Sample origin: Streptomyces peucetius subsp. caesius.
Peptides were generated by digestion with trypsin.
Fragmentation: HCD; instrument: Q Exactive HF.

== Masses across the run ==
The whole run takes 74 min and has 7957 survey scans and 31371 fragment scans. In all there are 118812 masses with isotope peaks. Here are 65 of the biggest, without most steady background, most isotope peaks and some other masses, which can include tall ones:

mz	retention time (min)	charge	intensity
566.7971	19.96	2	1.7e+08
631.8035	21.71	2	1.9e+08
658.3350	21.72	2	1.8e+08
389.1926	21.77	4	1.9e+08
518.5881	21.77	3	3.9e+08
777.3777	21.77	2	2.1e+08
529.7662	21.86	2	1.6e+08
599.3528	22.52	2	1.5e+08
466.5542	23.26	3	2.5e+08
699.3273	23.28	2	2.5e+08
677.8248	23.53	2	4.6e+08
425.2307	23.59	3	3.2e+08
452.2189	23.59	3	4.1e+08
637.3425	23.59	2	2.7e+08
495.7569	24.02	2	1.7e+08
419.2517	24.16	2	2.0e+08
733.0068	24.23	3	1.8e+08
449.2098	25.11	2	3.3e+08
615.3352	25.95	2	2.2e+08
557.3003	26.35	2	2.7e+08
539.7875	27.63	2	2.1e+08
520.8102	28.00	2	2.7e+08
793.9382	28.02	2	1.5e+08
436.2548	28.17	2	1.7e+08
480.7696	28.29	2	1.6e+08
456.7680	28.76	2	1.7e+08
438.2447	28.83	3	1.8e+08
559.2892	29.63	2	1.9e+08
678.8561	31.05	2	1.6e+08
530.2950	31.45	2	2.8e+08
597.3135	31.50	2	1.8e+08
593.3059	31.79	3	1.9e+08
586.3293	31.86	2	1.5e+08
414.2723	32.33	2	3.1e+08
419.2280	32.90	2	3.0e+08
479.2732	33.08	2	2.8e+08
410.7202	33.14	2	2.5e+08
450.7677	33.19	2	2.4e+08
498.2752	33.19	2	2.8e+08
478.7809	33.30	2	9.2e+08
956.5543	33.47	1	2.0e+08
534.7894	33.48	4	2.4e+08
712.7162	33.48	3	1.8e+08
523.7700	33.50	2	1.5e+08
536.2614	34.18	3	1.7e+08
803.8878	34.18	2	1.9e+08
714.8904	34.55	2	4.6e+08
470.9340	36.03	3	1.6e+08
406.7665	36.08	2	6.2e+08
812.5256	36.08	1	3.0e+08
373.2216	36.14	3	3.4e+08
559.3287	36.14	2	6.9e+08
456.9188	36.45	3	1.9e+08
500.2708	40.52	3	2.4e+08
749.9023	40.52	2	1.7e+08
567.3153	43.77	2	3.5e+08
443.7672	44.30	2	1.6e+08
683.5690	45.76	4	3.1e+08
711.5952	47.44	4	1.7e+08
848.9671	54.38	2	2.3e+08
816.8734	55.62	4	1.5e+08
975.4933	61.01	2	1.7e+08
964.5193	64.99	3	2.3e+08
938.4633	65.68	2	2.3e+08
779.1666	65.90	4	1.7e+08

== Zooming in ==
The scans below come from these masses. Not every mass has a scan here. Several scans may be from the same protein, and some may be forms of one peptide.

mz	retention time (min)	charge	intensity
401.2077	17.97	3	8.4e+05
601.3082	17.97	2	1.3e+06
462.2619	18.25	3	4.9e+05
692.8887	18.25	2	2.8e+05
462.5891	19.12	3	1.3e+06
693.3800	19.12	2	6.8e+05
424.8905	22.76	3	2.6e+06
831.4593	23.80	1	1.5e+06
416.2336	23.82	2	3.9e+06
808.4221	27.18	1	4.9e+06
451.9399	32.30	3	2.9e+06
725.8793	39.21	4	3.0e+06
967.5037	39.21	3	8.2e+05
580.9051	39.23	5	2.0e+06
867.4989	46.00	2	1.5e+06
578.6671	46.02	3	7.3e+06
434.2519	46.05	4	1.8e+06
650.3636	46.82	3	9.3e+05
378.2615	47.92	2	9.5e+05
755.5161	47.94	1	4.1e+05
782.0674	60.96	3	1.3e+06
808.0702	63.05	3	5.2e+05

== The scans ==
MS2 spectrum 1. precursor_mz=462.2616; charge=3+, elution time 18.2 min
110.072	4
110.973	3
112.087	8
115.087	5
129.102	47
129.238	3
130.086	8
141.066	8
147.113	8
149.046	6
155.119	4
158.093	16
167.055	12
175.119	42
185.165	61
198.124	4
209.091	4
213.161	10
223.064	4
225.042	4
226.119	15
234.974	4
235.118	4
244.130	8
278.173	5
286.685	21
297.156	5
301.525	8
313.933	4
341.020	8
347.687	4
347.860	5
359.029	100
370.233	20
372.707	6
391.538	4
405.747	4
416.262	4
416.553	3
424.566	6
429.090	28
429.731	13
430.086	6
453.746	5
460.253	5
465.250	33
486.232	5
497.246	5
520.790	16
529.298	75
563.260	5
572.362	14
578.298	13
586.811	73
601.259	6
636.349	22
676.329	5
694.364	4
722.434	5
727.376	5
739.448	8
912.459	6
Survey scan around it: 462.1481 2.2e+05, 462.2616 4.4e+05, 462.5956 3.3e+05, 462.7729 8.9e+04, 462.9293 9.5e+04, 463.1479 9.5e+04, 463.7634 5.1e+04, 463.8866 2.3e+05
Ion assignments:
mz,ion
175.119,y1
572.362,y4
286.685,y4(2+)
372.707,y6(2+)
429.731,y7(2+)
465.250,y8(2+)
529.298,y9(2+)
586.811,y10(2+)
636.349,y11(2+)
424.566,y11(3+)
213.161,b2
158.093,y1-NH3
278.173,y4-NH3(2+)
912.459,y8-NH3
520.790,y9-NH3(2+)
578.298,y10-NH3(2+)
185.165,a2
244.130,int(DK)
112.087,imm. R-NH3
Top candidate: IVDKANGDQLRR (99%)

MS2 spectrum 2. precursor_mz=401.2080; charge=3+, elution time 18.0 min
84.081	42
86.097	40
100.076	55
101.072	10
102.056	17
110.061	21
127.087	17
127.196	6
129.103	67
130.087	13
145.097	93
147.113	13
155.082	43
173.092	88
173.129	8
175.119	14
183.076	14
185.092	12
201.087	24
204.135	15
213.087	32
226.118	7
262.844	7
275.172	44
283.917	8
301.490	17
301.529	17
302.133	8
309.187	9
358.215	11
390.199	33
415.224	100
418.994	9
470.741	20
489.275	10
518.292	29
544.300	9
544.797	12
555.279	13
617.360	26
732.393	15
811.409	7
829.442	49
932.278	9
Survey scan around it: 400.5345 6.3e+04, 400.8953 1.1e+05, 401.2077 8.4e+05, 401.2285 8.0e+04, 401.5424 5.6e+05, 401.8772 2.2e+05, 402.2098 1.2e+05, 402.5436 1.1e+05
Ion assignments:
mz,ion
147.113,y1
204.135,y2
275.172,y3
390.199,y4
518.292,y5
617.360,y6
309.187,y6(2+)
732.393,y7
829.442,y8
415.224,y8(2+)
173.092,b2
129.103,y1-H2O
130.087,y1-NH3
470.741,y9-H2O(2+)
155.082,b2-H2O
226.118,b3-H2O
145.097,a2
183.076,int(AE-H2O)
185.092,int(PD-CO)
201.087,int(AE)
213.087,int(PD)
302.133,int(TAE)
555.279,int(PDVKD)
84.081,imm. K-NH3
102.056,imm. E
Top candidate: ATAEPDVKDAGK (99%)

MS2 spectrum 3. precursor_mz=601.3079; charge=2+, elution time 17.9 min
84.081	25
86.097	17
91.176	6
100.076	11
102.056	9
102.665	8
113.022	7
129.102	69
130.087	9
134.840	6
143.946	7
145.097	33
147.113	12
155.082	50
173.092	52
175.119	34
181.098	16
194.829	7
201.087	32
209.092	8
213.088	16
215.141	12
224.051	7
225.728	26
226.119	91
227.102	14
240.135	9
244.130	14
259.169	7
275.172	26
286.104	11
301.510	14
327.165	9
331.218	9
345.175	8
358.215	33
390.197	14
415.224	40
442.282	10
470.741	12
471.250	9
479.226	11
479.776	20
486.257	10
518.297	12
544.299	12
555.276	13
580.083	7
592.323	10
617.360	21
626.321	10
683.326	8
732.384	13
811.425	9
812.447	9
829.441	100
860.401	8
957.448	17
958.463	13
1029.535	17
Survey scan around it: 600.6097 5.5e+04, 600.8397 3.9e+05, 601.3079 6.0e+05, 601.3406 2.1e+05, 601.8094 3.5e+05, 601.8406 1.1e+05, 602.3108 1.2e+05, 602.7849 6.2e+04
The same neutral mass as scan 2, in a different charge state and at about the same time. Recurring here: scan 2's y1, y3, y4, y5, y6, y7, y8 and y8(2+).
Ion assignments:
mz,ion
147.113,y1
275.172,y3
390.197,y4
518.297,y5
617.360,y6
732.384,y7
829.441,y8
415.224,y8(2+)
1029.535,y10
173.092,b2
244.130,b3
129.102,y1-H2O
130.087,y1-NH3
811.425,y8-H2O
470.741,y9-H2O(2+)
155.082,b2-H2O
226.119,b3-H2O
145.097,a2
201.087,int(AE)
209.092,int(EP-H2O)
213.088,int(PD)
227.102,int(EP)
555.276,int(PDVKD)
84.081,imm. K-NH3
102.056,imm. E
Top candidate: ATAEPDVKDAGK (99%)

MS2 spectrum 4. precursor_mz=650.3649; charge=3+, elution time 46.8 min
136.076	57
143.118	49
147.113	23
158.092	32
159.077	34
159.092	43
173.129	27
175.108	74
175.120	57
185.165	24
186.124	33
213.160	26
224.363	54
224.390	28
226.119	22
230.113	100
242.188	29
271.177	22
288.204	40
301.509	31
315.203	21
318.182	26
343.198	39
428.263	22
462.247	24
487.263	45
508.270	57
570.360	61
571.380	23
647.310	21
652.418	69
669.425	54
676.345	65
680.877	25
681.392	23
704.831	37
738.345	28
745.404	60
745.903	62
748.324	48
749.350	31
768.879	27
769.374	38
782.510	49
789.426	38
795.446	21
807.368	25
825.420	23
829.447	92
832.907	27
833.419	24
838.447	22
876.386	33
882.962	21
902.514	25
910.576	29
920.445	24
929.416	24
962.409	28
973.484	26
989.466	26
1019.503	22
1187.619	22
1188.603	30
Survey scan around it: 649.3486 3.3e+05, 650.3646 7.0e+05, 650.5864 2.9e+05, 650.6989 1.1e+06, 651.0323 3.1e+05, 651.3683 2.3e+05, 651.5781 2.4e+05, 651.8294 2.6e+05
Ion assignments: nothing assigned
Top candidate: no reliable match

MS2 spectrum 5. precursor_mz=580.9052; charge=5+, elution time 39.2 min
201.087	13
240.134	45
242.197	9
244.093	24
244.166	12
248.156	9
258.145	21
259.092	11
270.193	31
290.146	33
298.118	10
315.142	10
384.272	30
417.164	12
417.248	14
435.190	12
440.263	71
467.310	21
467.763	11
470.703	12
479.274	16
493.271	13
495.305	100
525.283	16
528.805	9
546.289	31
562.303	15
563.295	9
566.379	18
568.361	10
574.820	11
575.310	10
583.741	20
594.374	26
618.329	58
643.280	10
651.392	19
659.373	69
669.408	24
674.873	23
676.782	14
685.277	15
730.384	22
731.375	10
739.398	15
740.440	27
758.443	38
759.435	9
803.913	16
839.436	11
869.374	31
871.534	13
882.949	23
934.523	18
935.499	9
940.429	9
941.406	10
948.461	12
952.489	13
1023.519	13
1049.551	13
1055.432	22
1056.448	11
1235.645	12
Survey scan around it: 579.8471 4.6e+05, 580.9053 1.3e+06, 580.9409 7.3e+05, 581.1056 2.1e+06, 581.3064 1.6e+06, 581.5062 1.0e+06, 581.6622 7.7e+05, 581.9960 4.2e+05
Ion assignments:
mz,ion
440.263,y4
568.361,y5
669.408,y6
740.440,y7
934.523,y9
467.763,y9(2+)
1049.551,y10
525.283,y10(2+)
574.820,y11(2+)
1235.645,y12
618.329,y12(2+)
674.873,y13(2+)
739.398,y14(2+)
493.271,y14(3+)
803.913,y15(2+)
839.436,y16(2+)
882.949,y17(2+)
270.193,b2
495.305,b4
248.156,b4(2+)
594.374,b5
651.392,b6
952.489,b9
1023.519,b10
730.384,y14-H2O(2+)
242.197,a2
467.310,a4
566.379,a5
201.087,int(AE)
244.093,int(GEG)
259.092,int(EE)
417.164,int(SAEE)
Top candidate: RLPQVGEGDALSAEEISVDGHATKPPAR (99%)

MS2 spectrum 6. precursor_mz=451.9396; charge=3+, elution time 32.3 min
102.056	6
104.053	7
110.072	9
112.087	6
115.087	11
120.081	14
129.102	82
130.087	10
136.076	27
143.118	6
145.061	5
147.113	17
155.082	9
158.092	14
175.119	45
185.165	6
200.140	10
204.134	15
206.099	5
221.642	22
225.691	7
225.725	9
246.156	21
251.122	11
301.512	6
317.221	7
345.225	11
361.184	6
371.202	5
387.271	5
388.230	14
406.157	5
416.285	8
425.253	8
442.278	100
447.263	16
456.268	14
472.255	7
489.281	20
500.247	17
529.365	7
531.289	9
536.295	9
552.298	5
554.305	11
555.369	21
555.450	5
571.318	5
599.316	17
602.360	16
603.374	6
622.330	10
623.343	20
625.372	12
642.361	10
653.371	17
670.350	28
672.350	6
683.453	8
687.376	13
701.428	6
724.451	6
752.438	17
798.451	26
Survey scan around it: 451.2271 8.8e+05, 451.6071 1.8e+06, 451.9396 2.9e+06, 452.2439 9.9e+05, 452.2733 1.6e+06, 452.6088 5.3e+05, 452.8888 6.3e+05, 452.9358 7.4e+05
Ion assignments:
mz,ion
175.119,y1
388.230,y4
489.281,y5
602.360,y6
701.428,y7
554.305,b6
653.371,b7
752.438,b8
158.092,y1-NH3
371.202,y4-NH3
472.255,y5-NH3
442.278,y9-H2O(2+)
536.295,b6-H2O
112.087,imm. R-NH3
Top candidate: RPGAATVVLTGGVR (90%)
Apparently also in the isolation window: VRDEVAKLPGLR/3 at m/z 451.61, with y3 345.225, b4 500.247, b5 599.316, b6 670.350, y6 683.453, b7 798.451

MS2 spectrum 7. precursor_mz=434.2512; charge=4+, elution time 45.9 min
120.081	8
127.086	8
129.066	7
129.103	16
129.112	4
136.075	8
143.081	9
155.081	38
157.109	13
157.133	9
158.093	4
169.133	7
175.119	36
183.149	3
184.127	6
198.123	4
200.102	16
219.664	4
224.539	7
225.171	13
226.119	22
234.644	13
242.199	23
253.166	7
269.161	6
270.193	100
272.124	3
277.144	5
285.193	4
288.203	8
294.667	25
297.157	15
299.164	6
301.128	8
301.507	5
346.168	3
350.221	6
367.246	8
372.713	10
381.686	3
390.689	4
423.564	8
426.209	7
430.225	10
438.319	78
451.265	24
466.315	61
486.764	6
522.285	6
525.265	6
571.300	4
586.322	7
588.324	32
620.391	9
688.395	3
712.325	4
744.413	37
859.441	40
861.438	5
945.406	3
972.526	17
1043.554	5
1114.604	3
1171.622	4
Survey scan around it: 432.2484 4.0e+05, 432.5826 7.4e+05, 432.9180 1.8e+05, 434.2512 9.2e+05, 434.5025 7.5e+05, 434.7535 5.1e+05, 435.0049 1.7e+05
Ion assignments:
mz,ion
175.119,y1
288.203,y2
451.265,y3
588.324,y4
294.667,y4(2+)
744.413,y6
372.713,y6(2+)
859.441,y7
430.225,y7(2+)
972.526,y8
486.764,y8(2+)
1043.554,y9
522.285,y9(2+)
1114.604,y10
1171.622,y11
586.322,y11(2+)
423.564,y12(3+)
270.193,b2
367.246,b3
184.127,b3(2+)
466.315,b4
620.391,b6
157.109,y1-H2O
158.093,y1-NH3
571.300,y4-NH3
253.166,b2-NH3
127.086,b2-NH3(2+)
350.221,b3-NH3
129.112,a1
242.199,a2
438.319,a4
129.066,int(GA)
143.081,int(AA)
155.081,int(PG)
200.102,int(GAA)
226.119,int(PGA)
272.124,int(DGV)
297.157,int(PGAA)
301.128,int(HY)
525.265,int(PGAALD)
136.075,imm. Y
Top candidate: RLPVPGAALDGVHYLR (99%)

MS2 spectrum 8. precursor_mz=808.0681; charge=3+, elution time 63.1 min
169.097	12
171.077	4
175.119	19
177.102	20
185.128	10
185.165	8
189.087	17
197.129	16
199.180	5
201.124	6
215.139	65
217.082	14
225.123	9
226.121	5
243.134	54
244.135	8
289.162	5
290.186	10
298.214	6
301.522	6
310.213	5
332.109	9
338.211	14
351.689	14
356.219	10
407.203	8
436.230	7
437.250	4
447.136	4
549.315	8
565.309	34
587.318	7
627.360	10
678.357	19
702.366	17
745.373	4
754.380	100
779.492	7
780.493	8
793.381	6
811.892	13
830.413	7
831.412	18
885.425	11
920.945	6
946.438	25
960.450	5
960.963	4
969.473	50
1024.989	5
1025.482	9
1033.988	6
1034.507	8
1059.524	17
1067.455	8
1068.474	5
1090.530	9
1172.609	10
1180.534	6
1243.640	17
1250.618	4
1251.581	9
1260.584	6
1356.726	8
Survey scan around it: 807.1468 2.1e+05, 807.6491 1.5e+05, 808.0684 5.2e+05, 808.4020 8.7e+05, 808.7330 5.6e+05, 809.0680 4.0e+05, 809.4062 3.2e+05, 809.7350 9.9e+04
Ion assignments: nothing assigned
Top candidate: no reliable match

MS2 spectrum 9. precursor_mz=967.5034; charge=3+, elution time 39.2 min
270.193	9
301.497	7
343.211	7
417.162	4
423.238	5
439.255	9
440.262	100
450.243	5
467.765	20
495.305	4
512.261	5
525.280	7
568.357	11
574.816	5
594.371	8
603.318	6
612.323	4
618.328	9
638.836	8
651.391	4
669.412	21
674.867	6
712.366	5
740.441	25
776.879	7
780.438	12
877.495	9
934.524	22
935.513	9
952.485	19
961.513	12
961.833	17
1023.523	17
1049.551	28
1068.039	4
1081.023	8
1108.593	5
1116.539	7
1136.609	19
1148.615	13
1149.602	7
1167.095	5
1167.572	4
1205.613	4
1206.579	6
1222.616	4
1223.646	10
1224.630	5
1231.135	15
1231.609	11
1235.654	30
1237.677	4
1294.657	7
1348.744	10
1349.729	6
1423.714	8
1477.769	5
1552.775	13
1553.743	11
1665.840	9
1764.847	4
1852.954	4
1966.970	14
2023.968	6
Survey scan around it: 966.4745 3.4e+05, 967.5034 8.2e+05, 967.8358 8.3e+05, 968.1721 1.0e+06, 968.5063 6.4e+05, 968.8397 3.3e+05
Same neutral mass as scan 5, in a different charge state and at about the same time. The peaks in common include scan 5's y9, y9(2+), y10, y10(2+), y11(2+), y12, y12(2+) and y13(2+).
Ion assignments:
mz,ion
343.211,y3
440.262,y4
568.357,y5
669.412,y6
740.441,y7
877.495,y8
439.255,y8(2+)
934.524,y9
467.765,y9(2+)
1049.551,y10
525.280,y10(2+)
1148.615,y11
574.816,y11(2+)
1235.654,y12
618.328,y12(2+)
1348.744,y13
674.867,y13(2+)
1477.769,y14
270.193,b2
495.305,b4
594.371,b5
651.391,b6
780.438,b7
952.485,b9
1023.523,b10
512.261,b10(2+)
1136.609,b11
1223.646,b12
612.323,b12(2+)
1294.657,b13
1423.714,b14
712.366,b14(2+)
1552.775,b15
776.879,b15(2+)
1665.840,b16
1966.970,b19
2023.968,b20
1081.023,b21(2+)
1116.539,b22(2+)
1167.095,b23(2+)
1231.135,b24(2+)
423.238,y4-NH3
1205.613,b12-H2O
603.318,b12-H2O(2+)
638.836,b13-H2O(2+)
1222.616,b24-NH3(2+)
961.513,prec-H2O(3+)
961.833,prec-NH3(3+)
417.162,int(SAEE)
Top candidate: RLPQVGEGDALSAEEISVDGHATKPPAR (99%)

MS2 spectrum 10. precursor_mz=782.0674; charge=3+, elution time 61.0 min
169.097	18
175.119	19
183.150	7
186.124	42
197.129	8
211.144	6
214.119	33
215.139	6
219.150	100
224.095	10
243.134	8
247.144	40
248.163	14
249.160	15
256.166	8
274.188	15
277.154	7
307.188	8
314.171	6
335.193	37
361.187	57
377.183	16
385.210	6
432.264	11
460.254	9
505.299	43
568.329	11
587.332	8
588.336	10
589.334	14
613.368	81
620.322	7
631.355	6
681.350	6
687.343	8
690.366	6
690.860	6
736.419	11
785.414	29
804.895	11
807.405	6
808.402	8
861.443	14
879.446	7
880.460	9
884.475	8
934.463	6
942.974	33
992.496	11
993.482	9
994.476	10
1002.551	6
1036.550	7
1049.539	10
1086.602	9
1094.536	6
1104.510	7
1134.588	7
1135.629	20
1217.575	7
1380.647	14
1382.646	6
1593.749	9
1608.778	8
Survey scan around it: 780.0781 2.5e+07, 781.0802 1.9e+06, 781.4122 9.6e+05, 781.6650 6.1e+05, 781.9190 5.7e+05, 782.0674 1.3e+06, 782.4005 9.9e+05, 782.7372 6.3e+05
Ion assignments:
mz,ion
248.163,y2
335.193,y3
505.299,y5
620.322,y6
880.460,y8
1135.629,y10
568.329,y10(2+)
690.366,y12(2+)
1608.778,y14
804.895,y14(2+)
861.443,y15(2+)
942.974,y16(2+)
992.496,y17(2+)
1049.539,y18(2+)
247.144,b2
361.187,b3
460.254,b4
1094.536,b9
681.350,y12-H2O(2+)
934.463,y16-NH3(2+)
1593.749,b13-H2O
219.150,a2
432.264,a4
186.124,int(VN-CO)
214.119,int(VN)
249.160,int(YL-CO)
277.154,int(YL)
377.183,int(NVY)
Top candidate: FVNVYLNDEDVRFLDGISTK (99%)

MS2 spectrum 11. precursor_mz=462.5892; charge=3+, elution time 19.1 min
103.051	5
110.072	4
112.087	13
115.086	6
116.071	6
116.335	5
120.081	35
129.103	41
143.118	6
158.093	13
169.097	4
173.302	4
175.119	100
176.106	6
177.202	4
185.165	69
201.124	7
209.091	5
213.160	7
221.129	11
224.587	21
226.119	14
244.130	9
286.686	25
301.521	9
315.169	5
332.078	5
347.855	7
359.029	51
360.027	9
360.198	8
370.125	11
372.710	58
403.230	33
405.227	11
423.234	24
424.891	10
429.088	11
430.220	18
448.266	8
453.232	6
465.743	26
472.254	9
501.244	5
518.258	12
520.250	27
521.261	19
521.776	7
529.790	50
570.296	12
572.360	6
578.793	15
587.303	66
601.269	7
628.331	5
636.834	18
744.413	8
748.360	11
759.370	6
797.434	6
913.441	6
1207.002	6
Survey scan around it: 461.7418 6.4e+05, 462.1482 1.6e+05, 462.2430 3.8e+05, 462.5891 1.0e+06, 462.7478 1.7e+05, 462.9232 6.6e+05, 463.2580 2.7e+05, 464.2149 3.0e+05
Relative to scan 1, the neutral mass is about 0.98 Da heavier. Shared peaks include that scan's b2, y1, y4, y4(2+) and y6(2+). Shifted by that mass, divided by the ion's charge: scan 1's y7(2+) to 430.220, y8(2+) to 465.743, y9(2+) to 529.790, y10(2+) to 587.303, y11(2+) to 636.834.
Ion assignments:
mz,ion
175.119,y1
572.360,y4
286.686,y4(2+)
744.413,y6
372.710,y6(2+)
430.220,y7(2+)
465.743,y8(2+)
529.790,y9(2+)
587.303,y10(2+)
636.834,y11(2+)
424.891,y11(3+)
213.160,b2
158.093,y1-NH3
913.441,y8-NH3
578.793,y10-NH3(2+)
185.165,a2
244.130,int(DK)
315.169,int(DKA)
112.087,imm. R-NH3
Top candidate: IVDKAN[Deamidated]GDQLRR (99%)

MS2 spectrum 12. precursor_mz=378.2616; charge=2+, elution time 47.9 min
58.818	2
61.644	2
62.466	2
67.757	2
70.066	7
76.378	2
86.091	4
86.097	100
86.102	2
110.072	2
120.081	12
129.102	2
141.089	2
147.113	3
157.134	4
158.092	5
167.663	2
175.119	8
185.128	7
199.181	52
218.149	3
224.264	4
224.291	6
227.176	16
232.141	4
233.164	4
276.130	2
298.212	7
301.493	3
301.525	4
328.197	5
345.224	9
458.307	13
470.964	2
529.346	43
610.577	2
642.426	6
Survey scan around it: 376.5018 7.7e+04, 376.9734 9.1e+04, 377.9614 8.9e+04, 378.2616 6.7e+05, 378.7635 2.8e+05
Ion assignments:
mz,ion
175.119,y1
232.141,y2
345.224,y3
458.307,y4
529.346,y5
642.426,y6
227.176,b2
298.212,b3
158.092,y1-NH3
328.197,y3-NH3
199.181,a2
157.134,int(LA-CO)
185.128,int(LA)
86.097,imm. L/I
Top candidate: LLALLGR (90%)

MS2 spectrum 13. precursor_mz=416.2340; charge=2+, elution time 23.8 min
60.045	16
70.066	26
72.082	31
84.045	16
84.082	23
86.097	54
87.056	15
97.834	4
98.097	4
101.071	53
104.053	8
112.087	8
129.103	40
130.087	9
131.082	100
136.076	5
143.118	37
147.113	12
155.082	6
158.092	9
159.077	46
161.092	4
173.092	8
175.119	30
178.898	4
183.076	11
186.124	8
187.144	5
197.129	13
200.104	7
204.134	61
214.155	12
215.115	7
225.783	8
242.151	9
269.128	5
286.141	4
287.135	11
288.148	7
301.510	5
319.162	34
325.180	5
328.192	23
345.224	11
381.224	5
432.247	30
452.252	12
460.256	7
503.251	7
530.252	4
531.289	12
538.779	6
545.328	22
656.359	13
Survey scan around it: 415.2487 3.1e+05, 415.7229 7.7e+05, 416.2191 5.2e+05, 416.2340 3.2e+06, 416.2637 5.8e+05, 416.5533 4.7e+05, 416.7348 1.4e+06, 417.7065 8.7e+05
Ion assignments:
mz,ion
147.113,y1
204.134,y2
319.162,y3
432.247,y4
545.328,y5
159.077,b2
287.135,b3
129.103,y1-H2O
130.087,y1-NH3
186.124,y2-H2O
656.359,y6-NH3
328.192,y6-H2O(2+)
269.128,b3-H2O
60.045,a1
131.082,a2
200.104,int(AQ)
214.155,int(QI-CO)
242.151,int(QI)
286.141,int(LDG)
84.045,imm. Q-NH3
84.082,imm. K-NH3
86.097,imm. L/I
101.071,imm. Q
Top candidate: SAQILDGK (99%)

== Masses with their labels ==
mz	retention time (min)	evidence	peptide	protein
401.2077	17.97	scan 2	ATAEPDVKDAGK	-
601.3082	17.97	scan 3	ATAEPDVKDAGK	-
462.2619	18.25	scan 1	IVDKANGDQLRR	MoaD/ThiS family protein (A0ABY6I7X4)
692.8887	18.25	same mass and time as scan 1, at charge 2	IVDKANGDQLRR	MoaD/ThiS family protein (A0ABY6I7X4)
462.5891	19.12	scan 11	IVDKAN[Deamidated]GDQLRR	MoaD/ThiS family protein (A0ABY6I7X4)
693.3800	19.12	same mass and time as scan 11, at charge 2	IVDKAN[Deamidated]GDQLRR	MoaD/ThiS family protein (A0ABY6I7X4)
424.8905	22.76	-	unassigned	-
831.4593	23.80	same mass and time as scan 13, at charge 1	SAQILDGK	-
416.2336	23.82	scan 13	SAQILDGK	-
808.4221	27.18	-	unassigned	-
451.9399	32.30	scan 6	RPGAATVVLTGGVR	-
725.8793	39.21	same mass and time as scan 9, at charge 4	RLPQVGEGDALSAEEISVDGHATKPPAR	-
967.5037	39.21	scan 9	RLPQVGEGDALSAEEISVDGHATKPPAR	-
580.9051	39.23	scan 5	RLPQVGEGDALSAEEISVDGHATKPPAR	-
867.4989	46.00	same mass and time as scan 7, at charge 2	RLPVPGAALDGVHYLR	-
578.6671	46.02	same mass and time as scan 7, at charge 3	RLPVPGAALDGVHYLR	-
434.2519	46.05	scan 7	RLPVPGAALDGVHYLR	-
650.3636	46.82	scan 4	unassigned	-
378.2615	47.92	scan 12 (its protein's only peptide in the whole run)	LLALLGR	Thioesterase family protein (A0ABY6IF38) (rests on one peptide)
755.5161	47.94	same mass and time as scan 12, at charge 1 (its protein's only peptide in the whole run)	LLALLGR	Thioesterase family protein (A0ABY6IF38) (rests on one peptide)
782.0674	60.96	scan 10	FVNVYLNDEDVRFLDGISTK	MoaD/ThiS family protein (A0ABY6I7X4)
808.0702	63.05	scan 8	unassigned	-

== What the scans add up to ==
- Scans 1, 10 and 11: 2 peptides of MoaD/ThiS family protein (OGH68_13195, A0ABY6I7X4). These scans cover residues 46-77 of its 95 residues.